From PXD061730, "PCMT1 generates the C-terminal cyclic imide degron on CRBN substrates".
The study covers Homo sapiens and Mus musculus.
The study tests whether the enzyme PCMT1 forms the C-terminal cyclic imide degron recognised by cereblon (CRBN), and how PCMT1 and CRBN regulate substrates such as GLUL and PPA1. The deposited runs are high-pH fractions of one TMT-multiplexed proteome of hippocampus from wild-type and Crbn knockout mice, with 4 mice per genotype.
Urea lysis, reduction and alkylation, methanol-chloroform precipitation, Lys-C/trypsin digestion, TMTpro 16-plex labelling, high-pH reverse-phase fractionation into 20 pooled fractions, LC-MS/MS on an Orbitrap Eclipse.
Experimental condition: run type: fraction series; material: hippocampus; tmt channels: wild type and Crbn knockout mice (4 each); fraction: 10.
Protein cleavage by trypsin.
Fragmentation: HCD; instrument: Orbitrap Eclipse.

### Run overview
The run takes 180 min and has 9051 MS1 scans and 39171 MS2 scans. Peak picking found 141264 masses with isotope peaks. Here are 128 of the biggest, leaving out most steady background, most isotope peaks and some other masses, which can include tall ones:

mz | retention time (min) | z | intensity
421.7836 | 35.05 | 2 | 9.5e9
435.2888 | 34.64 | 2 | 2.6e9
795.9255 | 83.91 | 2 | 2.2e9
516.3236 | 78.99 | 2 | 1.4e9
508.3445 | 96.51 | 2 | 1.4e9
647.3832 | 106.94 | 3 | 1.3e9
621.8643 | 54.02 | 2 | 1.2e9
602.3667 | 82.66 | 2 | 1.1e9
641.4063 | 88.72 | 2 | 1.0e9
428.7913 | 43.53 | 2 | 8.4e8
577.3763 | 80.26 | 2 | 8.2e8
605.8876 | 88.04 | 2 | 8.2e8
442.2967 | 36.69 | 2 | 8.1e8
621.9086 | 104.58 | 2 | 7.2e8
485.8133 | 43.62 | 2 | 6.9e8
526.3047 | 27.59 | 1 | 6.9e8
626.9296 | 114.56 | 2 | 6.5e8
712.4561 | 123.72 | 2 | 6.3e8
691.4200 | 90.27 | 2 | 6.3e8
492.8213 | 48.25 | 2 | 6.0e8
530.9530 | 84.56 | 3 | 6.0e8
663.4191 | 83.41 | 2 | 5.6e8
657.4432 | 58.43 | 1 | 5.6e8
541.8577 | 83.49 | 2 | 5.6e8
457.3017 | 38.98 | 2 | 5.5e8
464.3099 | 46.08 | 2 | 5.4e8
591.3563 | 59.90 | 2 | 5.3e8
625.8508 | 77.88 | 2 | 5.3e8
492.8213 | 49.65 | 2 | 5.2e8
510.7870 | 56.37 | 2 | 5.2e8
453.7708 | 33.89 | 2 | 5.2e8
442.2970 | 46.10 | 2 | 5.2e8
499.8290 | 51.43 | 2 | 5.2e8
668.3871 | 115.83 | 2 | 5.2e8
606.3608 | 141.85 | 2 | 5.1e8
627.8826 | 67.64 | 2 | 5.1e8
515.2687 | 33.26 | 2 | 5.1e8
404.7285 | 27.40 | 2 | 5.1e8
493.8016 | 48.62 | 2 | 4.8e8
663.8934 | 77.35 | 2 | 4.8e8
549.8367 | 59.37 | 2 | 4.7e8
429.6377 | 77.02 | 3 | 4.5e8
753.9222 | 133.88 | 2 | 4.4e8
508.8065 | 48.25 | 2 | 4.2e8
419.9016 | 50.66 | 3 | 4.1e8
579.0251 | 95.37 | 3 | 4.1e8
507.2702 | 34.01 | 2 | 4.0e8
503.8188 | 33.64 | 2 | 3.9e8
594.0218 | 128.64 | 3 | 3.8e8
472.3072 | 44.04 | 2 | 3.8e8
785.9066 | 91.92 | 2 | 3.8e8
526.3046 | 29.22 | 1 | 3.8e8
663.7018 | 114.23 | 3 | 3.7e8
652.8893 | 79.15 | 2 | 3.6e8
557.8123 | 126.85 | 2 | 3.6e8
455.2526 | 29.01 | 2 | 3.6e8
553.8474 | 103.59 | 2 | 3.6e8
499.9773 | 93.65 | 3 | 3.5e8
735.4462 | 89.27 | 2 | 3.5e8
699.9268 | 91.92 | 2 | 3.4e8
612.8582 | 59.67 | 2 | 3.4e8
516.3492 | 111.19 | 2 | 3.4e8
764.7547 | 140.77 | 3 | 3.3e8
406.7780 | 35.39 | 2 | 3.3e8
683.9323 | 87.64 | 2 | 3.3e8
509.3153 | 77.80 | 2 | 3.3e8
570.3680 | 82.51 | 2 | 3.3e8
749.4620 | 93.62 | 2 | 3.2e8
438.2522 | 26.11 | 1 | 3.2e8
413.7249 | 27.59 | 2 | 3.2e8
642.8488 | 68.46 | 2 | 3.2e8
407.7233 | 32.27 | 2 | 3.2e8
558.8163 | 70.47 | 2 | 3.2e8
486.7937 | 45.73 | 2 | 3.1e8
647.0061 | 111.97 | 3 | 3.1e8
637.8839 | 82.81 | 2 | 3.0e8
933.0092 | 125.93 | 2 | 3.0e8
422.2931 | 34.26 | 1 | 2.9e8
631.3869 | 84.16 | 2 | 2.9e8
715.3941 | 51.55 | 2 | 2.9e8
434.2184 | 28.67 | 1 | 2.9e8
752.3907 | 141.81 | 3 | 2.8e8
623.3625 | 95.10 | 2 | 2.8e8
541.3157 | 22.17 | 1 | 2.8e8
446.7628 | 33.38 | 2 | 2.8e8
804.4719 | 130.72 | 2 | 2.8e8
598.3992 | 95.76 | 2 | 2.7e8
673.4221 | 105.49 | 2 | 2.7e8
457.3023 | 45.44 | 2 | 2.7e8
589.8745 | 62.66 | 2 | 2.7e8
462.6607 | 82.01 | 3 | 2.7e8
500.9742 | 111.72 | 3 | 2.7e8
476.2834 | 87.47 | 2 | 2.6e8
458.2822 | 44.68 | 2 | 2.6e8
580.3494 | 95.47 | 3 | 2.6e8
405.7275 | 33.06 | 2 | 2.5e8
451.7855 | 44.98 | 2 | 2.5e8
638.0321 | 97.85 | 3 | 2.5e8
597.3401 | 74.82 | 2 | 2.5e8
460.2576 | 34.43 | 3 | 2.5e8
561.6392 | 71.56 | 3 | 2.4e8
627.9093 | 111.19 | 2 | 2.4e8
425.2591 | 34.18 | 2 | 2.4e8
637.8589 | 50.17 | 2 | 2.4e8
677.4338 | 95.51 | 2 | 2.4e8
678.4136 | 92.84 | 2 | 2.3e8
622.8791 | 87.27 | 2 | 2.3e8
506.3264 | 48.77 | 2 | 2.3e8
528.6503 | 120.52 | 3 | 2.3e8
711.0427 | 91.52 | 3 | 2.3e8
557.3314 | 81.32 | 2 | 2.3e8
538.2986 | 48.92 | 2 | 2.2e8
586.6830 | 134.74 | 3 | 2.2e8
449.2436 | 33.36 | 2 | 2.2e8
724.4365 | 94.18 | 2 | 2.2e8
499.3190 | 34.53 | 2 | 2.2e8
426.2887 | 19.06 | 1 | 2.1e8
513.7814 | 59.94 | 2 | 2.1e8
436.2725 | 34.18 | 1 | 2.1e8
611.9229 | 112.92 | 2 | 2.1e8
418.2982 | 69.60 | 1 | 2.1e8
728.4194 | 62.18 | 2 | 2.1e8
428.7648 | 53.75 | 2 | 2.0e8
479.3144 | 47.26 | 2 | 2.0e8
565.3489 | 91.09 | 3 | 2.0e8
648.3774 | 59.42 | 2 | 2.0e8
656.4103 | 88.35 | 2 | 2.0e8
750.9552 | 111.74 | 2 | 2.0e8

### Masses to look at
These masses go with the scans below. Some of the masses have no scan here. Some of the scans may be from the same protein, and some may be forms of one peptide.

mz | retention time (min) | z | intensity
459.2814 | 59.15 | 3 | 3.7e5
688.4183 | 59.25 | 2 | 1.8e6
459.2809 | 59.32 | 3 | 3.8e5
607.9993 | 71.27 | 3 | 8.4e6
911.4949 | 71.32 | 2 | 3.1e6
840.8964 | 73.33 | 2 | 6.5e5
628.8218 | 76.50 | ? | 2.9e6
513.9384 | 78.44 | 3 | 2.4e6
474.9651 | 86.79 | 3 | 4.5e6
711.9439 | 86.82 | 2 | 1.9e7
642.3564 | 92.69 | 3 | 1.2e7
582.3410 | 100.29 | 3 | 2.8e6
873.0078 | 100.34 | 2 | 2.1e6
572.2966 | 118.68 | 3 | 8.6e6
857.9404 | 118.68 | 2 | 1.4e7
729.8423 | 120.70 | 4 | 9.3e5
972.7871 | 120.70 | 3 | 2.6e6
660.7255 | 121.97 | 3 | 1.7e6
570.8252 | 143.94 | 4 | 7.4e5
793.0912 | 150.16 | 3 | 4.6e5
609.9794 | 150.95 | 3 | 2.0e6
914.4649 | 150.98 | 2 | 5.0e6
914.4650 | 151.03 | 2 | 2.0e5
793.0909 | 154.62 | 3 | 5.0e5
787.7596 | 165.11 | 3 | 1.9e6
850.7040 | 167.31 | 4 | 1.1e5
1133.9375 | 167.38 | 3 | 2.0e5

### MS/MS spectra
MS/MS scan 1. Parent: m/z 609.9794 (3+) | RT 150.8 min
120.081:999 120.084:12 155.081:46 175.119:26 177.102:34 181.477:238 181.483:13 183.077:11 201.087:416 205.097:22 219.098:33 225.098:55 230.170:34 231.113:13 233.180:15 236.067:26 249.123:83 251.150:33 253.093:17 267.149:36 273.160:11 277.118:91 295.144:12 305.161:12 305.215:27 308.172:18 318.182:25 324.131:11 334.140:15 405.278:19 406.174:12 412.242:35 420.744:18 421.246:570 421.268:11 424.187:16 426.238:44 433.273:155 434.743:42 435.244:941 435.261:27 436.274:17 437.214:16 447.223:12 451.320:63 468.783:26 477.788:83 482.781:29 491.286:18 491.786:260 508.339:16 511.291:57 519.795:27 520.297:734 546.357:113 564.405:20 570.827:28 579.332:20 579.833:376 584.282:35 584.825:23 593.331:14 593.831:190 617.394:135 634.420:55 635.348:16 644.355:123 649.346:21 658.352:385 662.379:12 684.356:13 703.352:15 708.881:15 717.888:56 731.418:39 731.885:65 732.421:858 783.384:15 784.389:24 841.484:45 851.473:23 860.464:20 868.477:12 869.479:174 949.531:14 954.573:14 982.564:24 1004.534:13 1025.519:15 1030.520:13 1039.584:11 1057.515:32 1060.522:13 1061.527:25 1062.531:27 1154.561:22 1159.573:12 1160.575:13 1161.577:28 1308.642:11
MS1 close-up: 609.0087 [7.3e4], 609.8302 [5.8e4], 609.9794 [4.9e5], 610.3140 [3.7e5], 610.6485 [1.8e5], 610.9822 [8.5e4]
Ion assignments: 219.10 y2, 433.27 b1, 546.36 b2, 617.39 b3, 732.42 b4, 869.48 b5, 435.24 b5(2+), 982.56 b6, 491.79 b6(2+), 1039.58 b7, 520.30 b7(2+), 593.83 b8(2+), 658.35 b9(2+), 731.89 b10(2+), 201.09 y2-H2O, 851.47 b5-H2O, 426.24 b5-H2O(2+), 482.78 b6-H2O(2+), 511.29 b7-H2O(2+), 584.83 b8-H2O(2+), 649.35 b9-H2O(2+), 405.28 a1, 841.48 a5, 954.57 a6, 177.10 GF-CO internal, 205.10 GF internal, 225.10 DH-CO internal, 249.12 FE-CO internal, 251.15 HL internal, 253.09 DH internal, 267.15 FF-CO internal, 277.12 FE internal, 295.14 FF internal, 308.17 HLG internal, 318.18 LGF internal, 324.13 ADH internal, 334.14 GFE internal, 406.17 FEF-H2O internal, 424.19 FEF internal, 437.21 LADH internal, 447.22 LGFE internal, 120.08 imm F, 305.22 cleaved tag
Best match: (+304.21)-QLADHLGFEFFEA 99%
Protein: Ras-related protein Rab-3A (Rab3a, P63011)

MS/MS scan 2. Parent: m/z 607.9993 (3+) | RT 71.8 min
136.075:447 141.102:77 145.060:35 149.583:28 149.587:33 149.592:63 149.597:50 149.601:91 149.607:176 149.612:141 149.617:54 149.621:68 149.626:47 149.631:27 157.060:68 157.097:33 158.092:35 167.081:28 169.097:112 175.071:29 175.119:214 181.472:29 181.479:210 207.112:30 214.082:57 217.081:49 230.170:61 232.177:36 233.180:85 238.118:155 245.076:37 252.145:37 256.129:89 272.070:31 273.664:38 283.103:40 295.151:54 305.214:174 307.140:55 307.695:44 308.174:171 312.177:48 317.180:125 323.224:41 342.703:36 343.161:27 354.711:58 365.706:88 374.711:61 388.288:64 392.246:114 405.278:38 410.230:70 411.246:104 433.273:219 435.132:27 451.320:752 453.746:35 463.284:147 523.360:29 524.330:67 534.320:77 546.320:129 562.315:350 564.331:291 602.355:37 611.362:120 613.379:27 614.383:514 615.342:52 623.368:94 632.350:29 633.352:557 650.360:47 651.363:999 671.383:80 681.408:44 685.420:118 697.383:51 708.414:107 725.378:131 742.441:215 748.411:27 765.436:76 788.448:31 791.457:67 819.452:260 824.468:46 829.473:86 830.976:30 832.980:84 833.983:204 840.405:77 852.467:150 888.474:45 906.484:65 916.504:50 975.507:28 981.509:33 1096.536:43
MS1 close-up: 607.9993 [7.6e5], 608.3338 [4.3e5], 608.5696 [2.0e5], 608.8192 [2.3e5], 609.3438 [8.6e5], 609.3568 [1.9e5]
Ion assignments: 451.32 y1, 614.38 y2, 307.70 y2(2+), 685.42 y3, 742.44 y4, 829.47 y5, 916.50 y6, 392.25 b1, 463.28 b2, 564.33 b3, 651.36 b4, 748.41 b5, 819.45 b6, 906.48 b7, 546.32 b3-H2O, 633.35 b4-H2O, 888.47 b7-H2O, 975.51 b8-H2O, 623.37 a4, 791.46 a6, 141.10 PA-CO internal, 145.06 SG internal, 157.06 SS-H2O internal, 169.10 PA internal, 175.07 SS internal, 238.12 SPA-H2O internal, 256.13 SPA internal, 343.16 SPAS internal, 136.08 imm Y, 305.21 cleaved tag
Best match: (+304.21)-SATSPASSSGAYK(+304.21) 99%
Protein: Rho guanine nucleotide exchange factor 33 (Arhgef33, Q8BW86)

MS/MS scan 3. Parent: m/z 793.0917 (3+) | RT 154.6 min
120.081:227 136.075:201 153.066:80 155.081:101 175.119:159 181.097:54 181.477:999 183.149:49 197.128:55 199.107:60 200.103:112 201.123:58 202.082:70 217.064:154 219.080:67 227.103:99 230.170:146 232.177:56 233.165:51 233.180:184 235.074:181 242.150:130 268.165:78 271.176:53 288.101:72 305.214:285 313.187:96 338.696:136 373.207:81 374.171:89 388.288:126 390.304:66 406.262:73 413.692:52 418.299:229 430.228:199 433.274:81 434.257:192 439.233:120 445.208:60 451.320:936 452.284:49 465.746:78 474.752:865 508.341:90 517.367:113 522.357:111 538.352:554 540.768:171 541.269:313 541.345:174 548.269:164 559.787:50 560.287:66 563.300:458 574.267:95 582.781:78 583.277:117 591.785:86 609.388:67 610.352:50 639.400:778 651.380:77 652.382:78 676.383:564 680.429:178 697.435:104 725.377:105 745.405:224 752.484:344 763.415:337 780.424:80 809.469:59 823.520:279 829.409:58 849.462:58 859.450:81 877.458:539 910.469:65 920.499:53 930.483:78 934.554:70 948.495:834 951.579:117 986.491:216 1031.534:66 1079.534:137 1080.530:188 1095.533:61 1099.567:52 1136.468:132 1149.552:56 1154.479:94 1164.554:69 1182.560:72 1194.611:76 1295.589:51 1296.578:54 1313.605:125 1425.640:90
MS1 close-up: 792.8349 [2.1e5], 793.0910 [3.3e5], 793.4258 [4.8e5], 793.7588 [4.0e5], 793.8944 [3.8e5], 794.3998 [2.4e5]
Ion assignments: 451.32 y1, 538.35 y2, 639.40 y3, 752.48 y4, 823.52 y5, 951.58 y6, 434.26 b1, 563.30 b2, 676.38 b3, 763.42 b4, 877.46 b5, 948.50 b6, 1095.53 b7, 1182.56 b8, 1313.61 b9, 934.55 y6-NH3, 745.41 b4-H2O, 859.45 b5-H2O, 930.48 b6-H2O, 1031.53 b7-CH4SO, 1164.55 b8-H2O, 1295.59 b9-H2O, 1296.58 b9-NH3, 406.26 a1, 849.46 a5, 920.50 a6, 200.10 QA internal, 201.12 LS internal, 202.08 SN internal, 217.06 M(+15.99)S-H2O internal, 219.08 AM(+15.99) internal, 235.07 M(+15.99)S internal, 242.15 IQ internal, 313.19 IQA internal, 373.21 AITS internal, 305.21 cleaved tag
Best match: (+304.21)-EELSNAM(+15.99)SMIQAITSK(+304.21) 99%
Protein: Rho guanine nucleotide exchange factor 33 (Arhgef33, Q8BW86)

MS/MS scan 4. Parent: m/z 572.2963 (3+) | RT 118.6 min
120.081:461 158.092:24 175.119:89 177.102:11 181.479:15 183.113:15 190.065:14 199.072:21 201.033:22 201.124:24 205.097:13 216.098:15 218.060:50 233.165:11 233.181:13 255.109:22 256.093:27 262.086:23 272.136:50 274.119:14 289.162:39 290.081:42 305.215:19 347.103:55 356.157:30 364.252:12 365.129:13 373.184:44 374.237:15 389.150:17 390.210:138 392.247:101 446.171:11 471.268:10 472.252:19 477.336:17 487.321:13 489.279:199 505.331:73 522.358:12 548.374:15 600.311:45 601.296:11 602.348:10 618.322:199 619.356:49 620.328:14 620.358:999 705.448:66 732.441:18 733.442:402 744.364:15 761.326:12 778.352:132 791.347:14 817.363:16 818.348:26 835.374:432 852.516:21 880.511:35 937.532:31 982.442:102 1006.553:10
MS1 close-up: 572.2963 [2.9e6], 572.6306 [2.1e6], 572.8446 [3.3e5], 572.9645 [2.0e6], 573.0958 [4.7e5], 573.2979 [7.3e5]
Ion assignments: 175.12 y1, 289.16 y2, 390.21 y3, 489.28 y4, 618.32 y5, 778.35 y6, 835.37 y7, 982.44 y8, 392.25 b1, 505.33 b2, 620.36 b3, 733.44 b4, 880.51 b5, 937.53 b6, 158.09 y1-NH3, 272.14 y2-NH3, 373.18 y3-NH3, 471.27 y4-H2O, 472.25 y4-NH3, 600.31 y5-H2O, 601.30 y5-NH3, 761.33 y6-NH3, 817.36 y7-H2O, 818.35 y7-NH3, 487.32 b2-H2O, 602.35 b3-H2O, 364.25 a1, 477.34 a2, 705.45 a4, 852.52 a5, 177.10 FG-CO internal, 183.11 VT-H2O internal, 190.07 GC(+57.02)-CO internal, 201.12 VT internal, 205.10 FG internal, 216.10 TN internal, 218.06 GC(+57.02) internal, 262.09 C(+57.02)E-CO internal, 290.08 C(+57.02)E internal, 347.10 GC(+57.02)E internal, 365.13 FGC(+57.02) internal, 389.15 C(+57.02)EV internal, 446.17 GC(+57.02)EV internal, 120.08 imm F, 305.22 cleaved tag
Best match: (+304.21)-SLDLFGC(+57.02)EVTNR 99%
Protein: Acidic leucine-rich nuclear phosphoprotein 32 family member B (Anp32b, Q9EST5)

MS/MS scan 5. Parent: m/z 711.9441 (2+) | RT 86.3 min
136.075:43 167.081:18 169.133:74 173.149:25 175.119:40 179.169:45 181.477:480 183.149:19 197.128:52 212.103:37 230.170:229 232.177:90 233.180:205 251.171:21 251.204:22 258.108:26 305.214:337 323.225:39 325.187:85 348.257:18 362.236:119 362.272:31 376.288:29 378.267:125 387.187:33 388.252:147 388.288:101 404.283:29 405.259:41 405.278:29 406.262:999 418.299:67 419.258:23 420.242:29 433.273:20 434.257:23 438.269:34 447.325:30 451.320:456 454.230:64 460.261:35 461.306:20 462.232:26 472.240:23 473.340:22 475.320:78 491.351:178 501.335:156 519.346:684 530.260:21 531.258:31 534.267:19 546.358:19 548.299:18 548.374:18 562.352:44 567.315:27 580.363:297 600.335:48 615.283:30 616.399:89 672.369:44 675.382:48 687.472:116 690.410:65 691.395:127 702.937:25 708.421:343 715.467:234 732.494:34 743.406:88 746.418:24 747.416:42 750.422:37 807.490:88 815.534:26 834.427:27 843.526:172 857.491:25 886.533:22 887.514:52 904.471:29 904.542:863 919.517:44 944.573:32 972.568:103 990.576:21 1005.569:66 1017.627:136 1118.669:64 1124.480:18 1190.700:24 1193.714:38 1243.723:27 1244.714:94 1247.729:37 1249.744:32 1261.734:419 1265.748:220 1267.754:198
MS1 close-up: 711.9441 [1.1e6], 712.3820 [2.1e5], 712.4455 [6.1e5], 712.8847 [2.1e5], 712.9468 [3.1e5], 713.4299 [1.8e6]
Ion assignments: 451.32 y1, 580.36 y2, 708.42 y3, 807.49 y4, 904.54 y5, 1017.63 y6, 406.26 b1, 519.35 b2, 616.40 b3, 715.47 b4, 843.53 b5, 972.57 b6, 562.35 y2-H2O, 690.41 y3-H2O, 691.40 y3-NH3, 886.53 y5-H2O, 887.51 y5-NH3, 501.34 b2-H2O, 378.27 a1, 491.35 a2, 687.47 a4, 815.53 a5, 944.57 a6, 702.94 precursor-H2O(2+), 169.13 PV-CO internal, 197.13 PV internal, 258.11 QE internal, 325.19 PVQ internal, 438.27 LPVQ internal, 454.23 PVQE internal, 305.21 cleaved tag
Best match: (+304.21)-TLPVQEK(+304.21) 99%
Protein: NADH:ubiquinone oxidoreductase core subunit V3 (Ndufv3, Q3U422)

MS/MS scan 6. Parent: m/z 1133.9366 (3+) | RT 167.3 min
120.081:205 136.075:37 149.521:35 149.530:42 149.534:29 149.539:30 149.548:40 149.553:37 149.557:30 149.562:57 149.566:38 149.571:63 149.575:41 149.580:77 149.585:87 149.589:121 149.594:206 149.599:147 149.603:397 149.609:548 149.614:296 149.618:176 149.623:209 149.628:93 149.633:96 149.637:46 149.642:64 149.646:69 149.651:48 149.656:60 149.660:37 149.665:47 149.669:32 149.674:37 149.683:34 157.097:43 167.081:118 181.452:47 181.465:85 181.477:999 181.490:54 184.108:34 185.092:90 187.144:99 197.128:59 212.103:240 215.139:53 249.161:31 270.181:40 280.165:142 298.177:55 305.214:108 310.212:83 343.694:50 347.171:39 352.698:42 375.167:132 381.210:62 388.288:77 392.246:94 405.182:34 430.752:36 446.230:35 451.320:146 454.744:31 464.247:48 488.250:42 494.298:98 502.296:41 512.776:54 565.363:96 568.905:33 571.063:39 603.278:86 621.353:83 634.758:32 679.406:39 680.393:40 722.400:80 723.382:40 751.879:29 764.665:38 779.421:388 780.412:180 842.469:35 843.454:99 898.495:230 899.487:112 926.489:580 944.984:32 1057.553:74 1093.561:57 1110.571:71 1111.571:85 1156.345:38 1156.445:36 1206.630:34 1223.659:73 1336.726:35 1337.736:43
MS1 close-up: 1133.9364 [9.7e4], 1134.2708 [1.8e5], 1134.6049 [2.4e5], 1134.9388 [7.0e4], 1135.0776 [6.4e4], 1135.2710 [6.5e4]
Ion assignments: 451.32 y1, 565.36 y2, 680.39 y3, 843.45 y4, 1057.55 y6, 392.25 b1, 621.35 b3, 722.40 b4, 779.42 b5, 926.49 b6, 1110.57 b8, 1223.66 b9, 502.30 b2-H2O, 1206.63 b9-NH3, 898.50 a6, 280.17 PSL-H2O internal, 298.18 PSL internal, 375.17 PNY internal, 488.25 PNYL internal, 603.28 PNYLD internal, 120.08 imm F, 136.08 imm Y, 305.21 cleaved tag, 1111.57 b8+i
Best match: (+304.21)-SQTTGFPSLITIFSAPNYLDVYN(+0.98)NK(+304.21) 90%
Protein: Protein phosphatase 3 catalytic subunit alpha (Ppp3ca, P63328) (or a close relative)

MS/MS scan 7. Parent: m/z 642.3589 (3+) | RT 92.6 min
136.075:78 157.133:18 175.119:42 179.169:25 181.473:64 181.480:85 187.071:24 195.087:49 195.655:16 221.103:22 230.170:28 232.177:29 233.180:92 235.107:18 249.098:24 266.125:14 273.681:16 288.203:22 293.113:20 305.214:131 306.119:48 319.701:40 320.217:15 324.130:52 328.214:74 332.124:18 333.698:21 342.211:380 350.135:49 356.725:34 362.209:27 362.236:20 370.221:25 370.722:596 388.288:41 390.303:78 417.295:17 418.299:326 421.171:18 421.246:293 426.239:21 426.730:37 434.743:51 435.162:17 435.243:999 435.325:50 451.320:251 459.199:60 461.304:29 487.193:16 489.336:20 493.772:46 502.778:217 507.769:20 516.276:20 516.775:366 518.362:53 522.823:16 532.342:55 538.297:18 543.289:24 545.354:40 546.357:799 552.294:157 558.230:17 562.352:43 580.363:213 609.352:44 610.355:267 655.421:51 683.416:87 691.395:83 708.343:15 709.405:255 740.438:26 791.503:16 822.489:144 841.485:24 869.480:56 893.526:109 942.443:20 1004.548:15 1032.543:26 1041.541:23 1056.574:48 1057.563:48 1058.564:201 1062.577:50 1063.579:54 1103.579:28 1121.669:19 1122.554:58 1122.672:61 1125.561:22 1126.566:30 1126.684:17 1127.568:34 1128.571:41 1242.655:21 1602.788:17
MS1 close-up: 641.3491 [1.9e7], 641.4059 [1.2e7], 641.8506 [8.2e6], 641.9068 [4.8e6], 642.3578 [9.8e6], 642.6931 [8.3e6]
Ion assignments: 451.32 y1, 580.36 y2, 709.41 y3, 822.49 y4, 893.53 y5, 1242.66 y8, 418.30 b1, 546.36 b2, 683.42 b3, 342.21 b3(2+), 740.44 b4, 370.72 b4(2+), 869.48 b5, 435.24 b5(2+), 1032.54 b6, 516.78 b6(2+), 1103.58 b7, 552.29 b7(2+), 562.35 y2-H2O, 691.40 y3-H2O, 333.70 b3-NH3(2+), 362.21 b4-NH3(2+), 426.24 b5-H2O(2+), 426.73 b5-NH3(2+), 507.77 b6-H2O(2+), 543.29 b7-H2O(2+), 390.30 a1, 518.36 a2, 655.42 a3, 841.49 a5, 1004.55 a6, 187.07 GE internal, 195.09 HG internal, 235.11 YA internal, 266.13 QH internal, 293.11 EY internal, 306.12 HGE-H2O internal, 324.13 HGE internal, 332.12 GEY-H2O internal, 350.14 GEY internal, 421.17 GEYA internal, 487.19 HGEY internal, 136.08 imm Y, 305.21 cleaved tag
Best match: (+304.21)-IQHGEYALEEK(+304.21) 99%
Protein: Rho guanine nucleotide exchange factor 33 (Arhgef33, Q8BW86)

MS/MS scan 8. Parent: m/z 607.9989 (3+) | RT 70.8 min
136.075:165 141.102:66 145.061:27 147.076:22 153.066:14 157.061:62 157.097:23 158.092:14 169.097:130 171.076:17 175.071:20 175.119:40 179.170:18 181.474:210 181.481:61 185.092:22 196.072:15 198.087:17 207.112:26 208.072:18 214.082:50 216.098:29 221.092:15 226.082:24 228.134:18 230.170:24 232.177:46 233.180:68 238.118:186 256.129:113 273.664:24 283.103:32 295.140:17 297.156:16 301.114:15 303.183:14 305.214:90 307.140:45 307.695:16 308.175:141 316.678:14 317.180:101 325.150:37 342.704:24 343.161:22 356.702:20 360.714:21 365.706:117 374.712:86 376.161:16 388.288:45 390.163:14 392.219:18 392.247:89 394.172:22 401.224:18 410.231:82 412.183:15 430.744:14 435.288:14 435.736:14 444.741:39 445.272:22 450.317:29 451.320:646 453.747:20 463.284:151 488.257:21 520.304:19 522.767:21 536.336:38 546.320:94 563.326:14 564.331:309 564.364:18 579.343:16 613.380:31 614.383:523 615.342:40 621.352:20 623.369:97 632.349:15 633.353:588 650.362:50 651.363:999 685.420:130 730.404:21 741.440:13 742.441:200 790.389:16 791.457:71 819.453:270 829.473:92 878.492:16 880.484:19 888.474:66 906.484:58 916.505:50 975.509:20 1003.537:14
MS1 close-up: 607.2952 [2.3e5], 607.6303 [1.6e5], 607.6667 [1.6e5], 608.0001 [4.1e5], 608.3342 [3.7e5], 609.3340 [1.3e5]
The same precursor as scan 2. The peaks in common include that scan's b7, y1, y2, y2(2+), y3, y4, y5 and y6.
Ion assignments: 451.32 y1, 614.38 y2, 307.70 y2(2+), 685.42 y3, 742.44 y4, 829.47 y5, 916.51 y6, 1003.54 y7, 392.25 b1, 463.28 b2, 564.33 b3, 651.36 b4, 819.45 b6, 906.48 b7, 445.27 b2-H2O, 546.32 b3-H2O, 633.35 b4-H2O, 730.40 b5-H2O, 888.47 b7-H2O, 975.51 b8-H2O, 435.29 a2, 536.34 a3, 623.37 a4, 791.46 a6, 878.49 a7, 141.10 PA-CO internal, 145.06 SG internal, 147.08 SS-CO internal, 157.06 SS-H2O internal, 157.10 SP-CO internal, 169.10 PA internal, 175.07 SS internal, 185.09 SP internal, 198.09 SGA-H2O internal, 216.10 SGA internal, 238.12 SPA-H2O internal, 256.13 SPA internal, 343.16 SPAS internal, 136.08 imm Y, 305.21 cleaved tag
Best match: (+304.21)-SATSPASSSGAYK(+304.21) 99%
Protein: Rho guanine nucleotide exchange factor 33 (Arhgef33, Q8BW86)

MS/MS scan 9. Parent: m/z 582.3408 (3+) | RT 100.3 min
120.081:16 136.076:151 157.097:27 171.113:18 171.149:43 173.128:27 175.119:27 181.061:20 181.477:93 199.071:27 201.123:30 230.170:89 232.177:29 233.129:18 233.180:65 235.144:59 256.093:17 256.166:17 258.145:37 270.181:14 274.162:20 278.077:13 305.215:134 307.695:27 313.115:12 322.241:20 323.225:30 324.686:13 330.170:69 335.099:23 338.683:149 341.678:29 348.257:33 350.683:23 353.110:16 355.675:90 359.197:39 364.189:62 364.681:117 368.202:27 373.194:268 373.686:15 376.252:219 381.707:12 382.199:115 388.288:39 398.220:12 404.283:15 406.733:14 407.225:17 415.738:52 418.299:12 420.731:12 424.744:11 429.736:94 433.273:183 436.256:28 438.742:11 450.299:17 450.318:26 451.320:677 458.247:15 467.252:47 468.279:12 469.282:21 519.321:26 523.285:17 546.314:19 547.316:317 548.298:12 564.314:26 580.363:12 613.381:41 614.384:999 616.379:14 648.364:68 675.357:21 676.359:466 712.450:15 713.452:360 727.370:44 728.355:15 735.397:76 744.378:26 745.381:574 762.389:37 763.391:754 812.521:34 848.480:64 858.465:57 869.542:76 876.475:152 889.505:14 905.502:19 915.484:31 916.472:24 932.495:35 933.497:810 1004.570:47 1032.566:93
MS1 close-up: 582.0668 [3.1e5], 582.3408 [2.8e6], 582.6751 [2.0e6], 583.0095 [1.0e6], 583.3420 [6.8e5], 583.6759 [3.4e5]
Ion assignments: 451.32 y1, 614.38 y2, 307.70 y2(2+), 713.45 y3, 812.52 y4, 869.54 y5, 376.25 b1, 433.27 b2, 547.32 b3, 676.36 b4, 763.39 b5, 876.48 b6, 933.50 b7, 1032.57 b8, 648.36 y9-NH3(2+), 745.38 b5-H2O, 858.47 b6-H2O, 915.48 b7-H2O, 916.47 b7-NH3, 348.26 a1, 519.32 a3, 735.40 a5, 848.48 a6, 905.50 a7, 1004.57 a8, 157.10 GV internal, 171.11 LG internal, 173.13 SL-CO internal, 201.12 SL internal, 256.17 GVV internal, 258.15 SLG internal, 270.18 LGV internal, 136.08 imm Y, 305.22 cleaved tag
Best match: (+304.21)-AGNESLGVVYK(+304.21) 99%
Protein: Ring finger protein 113A2 (Rnf113a2, Q14B01)

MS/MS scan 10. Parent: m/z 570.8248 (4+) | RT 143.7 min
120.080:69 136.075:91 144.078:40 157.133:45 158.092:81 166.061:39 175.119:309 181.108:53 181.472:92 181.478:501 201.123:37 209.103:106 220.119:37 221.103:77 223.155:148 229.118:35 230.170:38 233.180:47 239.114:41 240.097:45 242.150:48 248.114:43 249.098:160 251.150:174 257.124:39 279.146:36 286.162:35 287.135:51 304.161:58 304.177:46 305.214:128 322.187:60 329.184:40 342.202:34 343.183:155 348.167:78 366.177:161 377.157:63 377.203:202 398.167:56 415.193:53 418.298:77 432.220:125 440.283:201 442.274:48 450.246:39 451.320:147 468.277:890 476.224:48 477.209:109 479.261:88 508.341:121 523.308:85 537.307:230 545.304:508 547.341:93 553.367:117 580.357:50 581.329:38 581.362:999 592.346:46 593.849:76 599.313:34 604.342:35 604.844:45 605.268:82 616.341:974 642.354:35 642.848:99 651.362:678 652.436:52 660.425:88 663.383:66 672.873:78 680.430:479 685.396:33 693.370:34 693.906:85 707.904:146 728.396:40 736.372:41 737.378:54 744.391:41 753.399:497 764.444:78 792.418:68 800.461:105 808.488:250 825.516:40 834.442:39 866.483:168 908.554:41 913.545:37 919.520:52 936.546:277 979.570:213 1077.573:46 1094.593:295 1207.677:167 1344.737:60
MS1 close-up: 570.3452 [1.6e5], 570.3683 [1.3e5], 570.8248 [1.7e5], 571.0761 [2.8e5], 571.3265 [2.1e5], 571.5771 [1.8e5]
Ion assignments: 175.12 y1, 304.16 y2, 432.22 y3, 545.30 y4, 616.34 y5, 753.40 y6, 377.20 y6(2+), 866.48 y7, 979.57 y8, 1094.59 y9, 1207.68 y10, 604.34 y10(2+), 1344.74 y11, 672.87 y11(2+), 468.28 b1, 581.36 b2, 680.43 b3, 808.49 b4, 936.55 b5, 537.31 b6(2+), 593.85 b7(2+), 651.36 b8(2+), 707.90 b9(2+), 764.44 b10(2+), 158.09 y1-NH3, 287.14 y2-NH3, 415.19 y3-NH3, 599.31 y5-NH3, 736.37 y6-NH3, 1077.57 y9-NH3, 792.42 y13-NH3(2+), 919.52 b5-NH3, 642.35 b8-H2O(2+), 642.85 b8-NH3(2+), 440.28 a1, 553.37 a2, 652.44 a3, 908.55 a5, 181.11 HA-CO internal, 201.12 LD-CO internal, 209.10 HA internal, 223.16 HL-CO internal, 229.12 LD internal, 242.15 LQ internal, 251.15 HL internal, 257.12 QQ internal, 322.19 LHA internal, 342.20 LDL internal, 366.18 HLD internal, 450.25 HALQ internal, 479.26 HLDL internal, 136.08 imm Y, 305.21 cleaved tag, 604.84 y10(2+)+i
Best match: (+304.21)-YLVQQHLDLLHALQER 99%
Protein: Rho guanine nucleotide exchange factor 33 (Arhgef33, Q8BW86)

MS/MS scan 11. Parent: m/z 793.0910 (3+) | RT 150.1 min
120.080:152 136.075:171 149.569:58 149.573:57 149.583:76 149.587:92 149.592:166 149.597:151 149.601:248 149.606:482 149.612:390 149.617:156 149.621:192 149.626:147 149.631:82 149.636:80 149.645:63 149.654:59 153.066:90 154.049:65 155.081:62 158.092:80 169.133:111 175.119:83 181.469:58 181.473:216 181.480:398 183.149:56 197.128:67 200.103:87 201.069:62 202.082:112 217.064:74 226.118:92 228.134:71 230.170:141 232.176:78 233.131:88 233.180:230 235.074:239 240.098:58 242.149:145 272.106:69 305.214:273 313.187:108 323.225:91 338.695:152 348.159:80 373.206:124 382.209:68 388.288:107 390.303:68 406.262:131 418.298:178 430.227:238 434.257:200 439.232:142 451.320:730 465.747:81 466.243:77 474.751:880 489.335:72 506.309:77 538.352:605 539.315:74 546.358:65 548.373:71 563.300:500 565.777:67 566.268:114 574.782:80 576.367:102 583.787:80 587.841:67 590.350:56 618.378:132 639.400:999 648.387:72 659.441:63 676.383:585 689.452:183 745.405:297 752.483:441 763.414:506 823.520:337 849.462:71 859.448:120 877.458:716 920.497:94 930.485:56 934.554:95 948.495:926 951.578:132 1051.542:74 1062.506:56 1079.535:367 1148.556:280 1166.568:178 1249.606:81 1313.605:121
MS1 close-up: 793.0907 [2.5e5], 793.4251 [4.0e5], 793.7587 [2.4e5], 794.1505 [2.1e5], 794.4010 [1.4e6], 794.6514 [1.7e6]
The same precursor as scan 3, but 5 min earlier. A modification may sit on another residue here, which would move the fragments between the two sites. The peaks in common include scan 3's b6, b9, y1, y2, y3, y4, y5 and y6.
Ion assignments: 451.32 y1, 538.35 y2, 639.40 y3, 752.48 y4, 823.52 y5, 951.58 y6, 434.26 b1, 563.30 b2, 676.38 b3, 763.41 b4, 877.46 b5, 948.50 b6, 1079.54 b7, 1166.57 b8, 1313.61 b9, 934.55 y6-NH3, 745.41 b4-H2O, 859.45 b5-H2O, 930.49 b6-H2O, 1062.51 b7-NH3, 1148.56 b8-H2O, 1249.61 b9-CH4SO, 406.26 a1, 648.39 a3, 849.46 a5, 920.50 a6, 1051.54 a7, 200.10 QA internal, 202.08 SN internal, 217.06 SM(+15.99)-H2O internal, 235.07 SM(+15.99) internal, 242.15 IQ internal, 313.19 IQA internal, 348.16 SM(+15.99)I internal, 373.21 AITS internal, 305.21 cleaved tag
Best match: (+304.21)-EELSNAMSM(+15.99)IQAITSK(+304.21) 99%
Protein: Rho guanine nucleotide exchange factor 33 (Arhgef33, Q8BW86)

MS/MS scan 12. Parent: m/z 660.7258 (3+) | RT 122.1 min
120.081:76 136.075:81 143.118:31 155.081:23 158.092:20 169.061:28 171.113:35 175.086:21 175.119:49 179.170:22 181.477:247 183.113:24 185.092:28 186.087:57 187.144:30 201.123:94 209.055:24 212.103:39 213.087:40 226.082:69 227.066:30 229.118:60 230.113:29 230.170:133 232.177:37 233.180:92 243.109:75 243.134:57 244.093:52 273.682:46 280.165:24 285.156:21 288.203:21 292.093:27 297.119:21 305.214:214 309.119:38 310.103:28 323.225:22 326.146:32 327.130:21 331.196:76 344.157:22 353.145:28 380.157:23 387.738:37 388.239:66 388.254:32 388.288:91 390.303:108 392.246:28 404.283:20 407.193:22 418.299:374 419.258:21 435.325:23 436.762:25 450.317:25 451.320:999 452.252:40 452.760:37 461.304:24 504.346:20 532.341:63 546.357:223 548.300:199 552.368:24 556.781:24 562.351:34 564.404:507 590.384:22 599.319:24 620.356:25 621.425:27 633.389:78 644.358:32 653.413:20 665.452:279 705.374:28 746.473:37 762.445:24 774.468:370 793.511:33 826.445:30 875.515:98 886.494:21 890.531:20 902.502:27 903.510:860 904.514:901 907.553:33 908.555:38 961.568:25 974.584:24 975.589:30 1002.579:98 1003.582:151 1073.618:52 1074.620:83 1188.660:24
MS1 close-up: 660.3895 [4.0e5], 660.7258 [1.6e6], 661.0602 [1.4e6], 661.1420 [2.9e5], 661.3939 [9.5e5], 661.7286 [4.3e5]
Ion assignments: 451.32 y1, 564.40 y2, 665.45 y3, 793.51 y4, 907.55 y5, 418.30 b1, 546.36 b2, 774.47 b4, 903.51 b5, 1002.58 b6, 1073.62 b7, 388.25 y4-H2O(2+), 890.53 y5-NH3, 961.57 y6-NH3, 644.36 b3-NH3, 390.30 a1, 633.39 a3, 746.47 a4, 875.52 a5, 974.58 a6, 143.12 VA-CO internal, 158.09 AN-CO internal, 171.11 VA internal, 186.09 AN internal, 201.12 DL-CO internal, 212.10 QT-H2O internal, 229.12 DL internal, 230.11 QT internal, 243.11 NQ internal, 243.13 LE internal, 244.09 QD internal, 285.16 VAN internal, 326.15 NQT-H2O internal, 344.16 NQT internal, 305.21 cleaved tag, 904.51 b5+i, 908.56 y5+i, 975.59 a6+i
Best match: (+304.21)-LQDLEVANQTLK(+304.21) 99%
Protein: Autophagy-related protein 16-1 (Atg16l1, Q8C0J2)

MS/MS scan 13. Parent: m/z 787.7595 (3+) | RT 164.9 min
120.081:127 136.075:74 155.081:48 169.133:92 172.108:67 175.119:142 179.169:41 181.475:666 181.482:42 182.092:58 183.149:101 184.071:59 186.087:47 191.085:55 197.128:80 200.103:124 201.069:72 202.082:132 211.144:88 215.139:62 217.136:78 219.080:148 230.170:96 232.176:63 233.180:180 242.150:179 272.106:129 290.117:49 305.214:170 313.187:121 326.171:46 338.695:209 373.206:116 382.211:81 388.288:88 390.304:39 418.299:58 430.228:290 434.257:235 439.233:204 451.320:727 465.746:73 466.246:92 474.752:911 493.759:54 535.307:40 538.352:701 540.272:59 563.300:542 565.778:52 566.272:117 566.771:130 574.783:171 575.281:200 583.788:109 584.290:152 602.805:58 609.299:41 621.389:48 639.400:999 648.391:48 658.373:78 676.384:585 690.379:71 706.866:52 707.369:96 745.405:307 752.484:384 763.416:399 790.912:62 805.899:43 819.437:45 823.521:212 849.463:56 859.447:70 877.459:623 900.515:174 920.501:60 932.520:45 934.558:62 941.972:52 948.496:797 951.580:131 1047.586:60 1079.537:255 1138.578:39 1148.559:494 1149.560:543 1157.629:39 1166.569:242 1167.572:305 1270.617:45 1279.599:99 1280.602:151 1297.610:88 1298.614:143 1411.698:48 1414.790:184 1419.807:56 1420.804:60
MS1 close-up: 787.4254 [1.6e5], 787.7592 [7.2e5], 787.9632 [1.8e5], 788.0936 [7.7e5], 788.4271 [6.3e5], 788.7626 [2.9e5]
Relative to scan 11, the neutral mass is about 15.99 Da lighter. Recurring here: scan 11's b7, b8, y1, y2, y3, y4, y5 and y6. Moved by the same mass: that scan's b9 to 1297.61.
Ion assignments: 451.32 y1, 538.35 y2, 639.40 y3, 752.48 y4, 823.52 y5, 951.58 y6, 434.26 b1, 563.30 b2, 676.38 b3, 763.42 b4, 877.46 b5, 948.50 b6, 1079.54 b7, 1166.57 b8, 1297.61 b9, 621.39 y3-H2O, 934.56 y6-NH3, 658.37 b3-H2O, 745.41 b4-H2O, 859.45 b5-H2O, 1148.56 b8-H2O, 1279.60 b9-H2O, 535.31 a2, 648.39 a3, 849.46 a5, 920.50 a6, 1138.58 a8, 172.11 QA-CO internal, 184.07 SN-H2O internal, 186.09 NA internal, 191.09 MS-CO internal, 197.13 IT-H2O internal, 200.10 QA internal, 201.07 MS-H2O internal, 202.08 SN internal, 215.14 IT internal, 219.08 MS internal, 242.15 IQ internal, 272.11 AMS-H2O internal, 290.12 AMS internal, 313.19 IQA internal, 373.21 AITS internal, 305.21 cleaved tag, 1149.56 b8-H2O+i, 1167.57 b8+i, 1280.60 b9-H2O+i
Best match: (+304.21)-EELSNAMSMIQAITSK(+304.21) 99%
Protein: Rho guanine nucleotide exchange factor 33 (Arhgef33, Q8BW86)

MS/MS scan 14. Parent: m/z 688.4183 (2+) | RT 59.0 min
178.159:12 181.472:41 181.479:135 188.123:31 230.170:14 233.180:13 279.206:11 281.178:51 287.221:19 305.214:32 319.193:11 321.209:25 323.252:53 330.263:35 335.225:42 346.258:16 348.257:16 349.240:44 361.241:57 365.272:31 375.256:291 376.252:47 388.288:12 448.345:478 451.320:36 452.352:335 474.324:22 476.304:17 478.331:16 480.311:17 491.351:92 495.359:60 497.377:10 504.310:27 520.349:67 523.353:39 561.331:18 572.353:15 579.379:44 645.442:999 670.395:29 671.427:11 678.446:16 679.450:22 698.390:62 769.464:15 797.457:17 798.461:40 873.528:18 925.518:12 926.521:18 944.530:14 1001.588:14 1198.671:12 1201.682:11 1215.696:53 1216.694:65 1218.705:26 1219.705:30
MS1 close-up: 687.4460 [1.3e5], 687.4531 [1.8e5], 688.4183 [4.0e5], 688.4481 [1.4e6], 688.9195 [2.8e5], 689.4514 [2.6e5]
Ion assignments: 451.32 y1, 579.38 y2, 678.45 y3, 376.25 b1, 504.31 b2, 561.33 b3, 698.39 b4, 797.46 b5, 925.52 b6, 348.26 a1, 670.40 a4, 769.46 a5, 305.21 cleaved tag
Best match: (+304.21)-AQGHVQK(+304.21) 90%
Protein: NADH:ubiquinone oxidoreductase core subunit V3 (Ndufv3, Q3U422)

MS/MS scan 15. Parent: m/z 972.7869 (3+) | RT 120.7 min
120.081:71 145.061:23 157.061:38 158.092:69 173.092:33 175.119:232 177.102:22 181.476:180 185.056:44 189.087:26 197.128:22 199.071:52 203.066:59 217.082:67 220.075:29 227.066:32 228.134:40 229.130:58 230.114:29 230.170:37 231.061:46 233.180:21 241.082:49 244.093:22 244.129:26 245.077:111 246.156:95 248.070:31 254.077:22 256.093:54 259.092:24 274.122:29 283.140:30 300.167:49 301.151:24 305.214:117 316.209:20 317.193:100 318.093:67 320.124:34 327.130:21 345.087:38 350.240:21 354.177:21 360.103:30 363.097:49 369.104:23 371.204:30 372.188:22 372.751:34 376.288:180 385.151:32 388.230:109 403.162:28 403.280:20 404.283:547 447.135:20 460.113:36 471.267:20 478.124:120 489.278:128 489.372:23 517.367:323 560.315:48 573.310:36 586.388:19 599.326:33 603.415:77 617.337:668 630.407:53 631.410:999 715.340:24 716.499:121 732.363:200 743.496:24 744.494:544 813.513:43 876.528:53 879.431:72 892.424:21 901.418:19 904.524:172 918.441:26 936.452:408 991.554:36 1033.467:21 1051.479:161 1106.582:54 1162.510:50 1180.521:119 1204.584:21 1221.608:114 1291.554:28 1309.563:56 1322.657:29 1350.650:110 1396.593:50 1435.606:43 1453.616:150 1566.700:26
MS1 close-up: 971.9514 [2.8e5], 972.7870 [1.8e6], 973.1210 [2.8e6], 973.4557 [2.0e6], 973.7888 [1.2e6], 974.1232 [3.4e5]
Ion assignments: 175.12 y1, 246.16 y2, 317.19 y3, 388.23 y4, 489.28 y5, 560.32 y6, 617.34 y7, 732.36 y8, 879.43 y9, 936.45 y10, 1051.48 y11, 1180.52 y12, 1309.56 y13, 1396.59 y14, 1453.62 y15, 1566.70 y16, 404.28 b1, 517.37 b2, 631.41 b3, 744.49 b4, 904.52 b5, 991.55 b6, 1106.58 b7, 1221.61 b8, 1350.65 b9, 158.09 y1-NH3, 229.13 y2-NH3, 300.17 y3-NH3, 371.20 y4-NH3, 471.27 y5-H2O, 599.33 y7-H2O, 715.34 y8-NH3, 918.44 y10-H2O, 1033.47 y11-H2O, 1162.51 y12-H2O, 1291.55 y13-H2O, 1435.61 y15-H2O, 1204.58 b8-NH3, 376.29 a1, 489.37 a2, 603.42 a3, 716.50 a4, 876.53 a5, 1322.66 a9, 145.06 GS internal, 173.09 AT internal, 185.06 SD-H2O internal, 189.09 SE-CO internal, 199.07 SE-H2O internal, 203.07 SD internal, 217.08 SE internal, 220.08 C(+57.02)S-CO internal, 227.07 DE-H2O internal, 228.13 LN internal, 230.11 GAT internal, 231.06 DD internal, 241.08 EE-H2O internal, 244.09 DGA internal, 244.13 ATA internal, 245.08 DE internal, 248.07 C(+57.02)S internal, 259.09 EE internal, 274.12 IC(+57.02) internal, 301.15 GATA internal, 318.09 SDD internal, 320.12 DGF internal, 345.09 C(+57.02)SD-H2O internal, 360.10 DDE internal, 363.10 C(+57.02)SD internal, 447.14 SDDE internal, 478.12 C(+57.02)SDD internal, 120.08 imm F, 305.21 cleaved tag
Best match: (+304.21)-VLNIC(+57.02)SDDELGSEEDGFDGATAAAR 99%
Protein: Protein phosphatase 3 catalytic subunit alpha (Ppp3ca, P63328)

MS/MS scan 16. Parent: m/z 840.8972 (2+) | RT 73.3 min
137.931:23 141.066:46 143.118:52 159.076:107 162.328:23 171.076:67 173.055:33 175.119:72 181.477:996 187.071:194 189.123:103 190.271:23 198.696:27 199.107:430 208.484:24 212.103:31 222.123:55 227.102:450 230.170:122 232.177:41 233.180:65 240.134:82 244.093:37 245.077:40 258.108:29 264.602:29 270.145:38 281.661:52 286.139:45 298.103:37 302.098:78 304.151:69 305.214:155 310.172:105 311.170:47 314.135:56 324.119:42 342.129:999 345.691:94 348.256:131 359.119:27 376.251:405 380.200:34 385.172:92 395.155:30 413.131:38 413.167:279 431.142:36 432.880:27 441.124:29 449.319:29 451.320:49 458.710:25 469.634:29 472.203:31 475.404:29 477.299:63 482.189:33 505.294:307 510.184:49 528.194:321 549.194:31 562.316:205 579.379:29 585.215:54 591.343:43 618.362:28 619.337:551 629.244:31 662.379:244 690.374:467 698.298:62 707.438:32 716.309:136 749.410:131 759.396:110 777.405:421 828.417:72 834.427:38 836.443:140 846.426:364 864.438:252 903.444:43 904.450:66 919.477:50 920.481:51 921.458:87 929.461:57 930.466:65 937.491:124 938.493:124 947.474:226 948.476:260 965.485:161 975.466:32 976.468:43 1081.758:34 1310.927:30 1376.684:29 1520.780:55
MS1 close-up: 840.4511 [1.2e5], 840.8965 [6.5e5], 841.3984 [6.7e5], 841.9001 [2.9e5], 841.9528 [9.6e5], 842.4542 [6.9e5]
Ion assignments: 189.12 y2, 304.15 y3, 716.31 y7, 376.25 b1, 505.29 b2, 562.32 b3, 619.34 b4, 690.37 b5, 777.41 b6, 864.44 b7, 965.49 b8, 286.14 y3-H2O, 472.20 y5-H2O, 698.30 y7-H2O, 759.40 b6-H2O, 846.43 b7-H2O, 947.47 b8-H2O, 348.26 a1, 477.30 a2, 591.34 a4, 662.38 a5, 749.41 a6, 836.44 a7, 937.49 a8, 244.09 EGG internal, 302.10 DAD internal, 324.12 PED-H2O internal, 342.13 PED internal, 359.12 DADG internal, 413.17 PEDA internal, 431.14 EDAD internal, 528.19 PEDAD internal, 585.22 PEDADG internal, 305.21 cleaved tag, 938.49 a8+i, 948.48 b8-H2O+i
Best match: (+304.21)-AEGGASSTPEDADGI 99%
Protein: Ring finger protein 113A2 (Rnf113a2, Q14B01)

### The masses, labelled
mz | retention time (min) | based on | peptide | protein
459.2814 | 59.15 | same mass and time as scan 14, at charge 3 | (+304.21)-AQGHVQK(+304.21) | Ndufv3
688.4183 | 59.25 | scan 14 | (+304.21)-AQGHVQK(+304.21) | Ndufv3
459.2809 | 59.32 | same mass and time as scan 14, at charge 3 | (+304.21)-AQGHVQK(+304.21) | Ndufv3
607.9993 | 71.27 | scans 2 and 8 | (+304.21)-SATSPASSSGAYK(+304.21) | Arhgef33
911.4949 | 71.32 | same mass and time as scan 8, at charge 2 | (+304.21)-SATSPASSSGAYK(+304.21) | Arhgef33
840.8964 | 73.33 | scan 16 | (+304.21)-AEGGASSTPEDADGI | Rnf113a2
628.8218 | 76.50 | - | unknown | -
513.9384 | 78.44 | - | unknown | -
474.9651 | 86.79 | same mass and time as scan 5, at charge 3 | (+304.21)-TLPVQEK(+304.21) | Ndufv3
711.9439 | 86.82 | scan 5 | (+304.21)-TLPVQEK(+304.21) | Ndufv3
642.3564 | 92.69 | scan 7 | (+304.21)-IQHGEYALEEK(+304.21) | Arhgef33
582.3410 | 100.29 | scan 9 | (+304.21)-AGNESLGVVYK(+304.21) | Rnf113a2
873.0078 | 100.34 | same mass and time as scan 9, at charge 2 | (+304.21)-AGNESLGVVYK(+304.21) | Rnf113a2
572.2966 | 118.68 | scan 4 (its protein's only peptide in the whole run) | (+304.21)-SLDLFGC(+57.02)EVTNR | Anp32b (rests on one peptide)
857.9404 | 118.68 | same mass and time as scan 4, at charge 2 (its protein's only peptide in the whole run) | (+304.21)-SLDLFGC(+57.02)EVTNR | Anp32b (rests on one peptide)
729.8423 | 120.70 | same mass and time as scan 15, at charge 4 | (+304.21)-VLNIC(+57.02)SDDELGSEEDGFDGATAAAR | Ppp3ca
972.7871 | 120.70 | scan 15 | (+304.21)-VLNIC(+57.02)SDDELGSEEDGFDGATAAAR | Ppp3ca
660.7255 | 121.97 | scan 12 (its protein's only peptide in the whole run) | (+304.21)-LQDLEVANQTLK(+304.21) | Atg16l1 (rests on one peptide)
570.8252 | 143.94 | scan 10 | (+304.21)-YLVQQHLDLLHALQER | Arhgef33
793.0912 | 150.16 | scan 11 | (+304.21)-EELSNAMSM(+15.99)IQAITSK(+304.21) | Arhgef33
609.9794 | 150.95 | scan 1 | (+304.21)-QLADHLGFEFFEA | Rab3a
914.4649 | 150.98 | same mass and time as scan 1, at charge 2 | (+304.21)-QLADHLGFEFFEA | Rab3a
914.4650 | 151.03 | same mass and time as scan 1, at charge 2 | (+304.21)-QLADHLGFEFFEA | Rab3a
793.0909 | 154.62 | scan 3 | (+304.21)-EELSNAM(+15.99)SMIQAITSK(+304.21) | Arhgef33
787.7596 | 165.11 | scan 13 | (+304.21)-EELSNAMSMIQAITSK(+304.21) | Arhgef33
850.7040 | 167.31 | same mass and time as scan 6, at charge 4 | (+304.21)-SQTTGFPSLITIFSAPNYLDVYN(+0.98)NK(+304.21) | Ppp3ca (or a close relative)
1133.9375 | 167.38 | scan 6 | (+304.21)-SQTTGFPSLITIFSAPNYLDVYN(+0.98)NK(+304.21) | Ppp3ca (or a close relative)

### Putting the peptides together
- Scans 2, 3, 7, 8, 10, 11 and 13: 4 peptides of Rho guanine nucleotide exchange factor 33 (Arhgef33, Q8BW86). These scans cover residues 47-57, 81-96, 323-338 and 687-699 of its 850 residues.
- Scans 5 and 14: 2 peptides of NADH:ubiquinone oxidoreductase core subunit V3 (Ndufv3, Q3U422). These scans cover residues 141-147 and 378-384 of its 468 residues.
- Scans 6 and 15: 2 peptides of Protein phosphatase 3 catalytic subunit alpha (Ppp3ca, P63328). These scans cover residues 294-318 and 368-392 of its 521 residues. 1 of the peptides could also come from a close relative.
- Scans 9 and 16: 2 peptides of Ring finger protein 113A2 (Rnf113a2, Q14B01). These scans cover residues 91-101 and 323-337 of its 337 residues.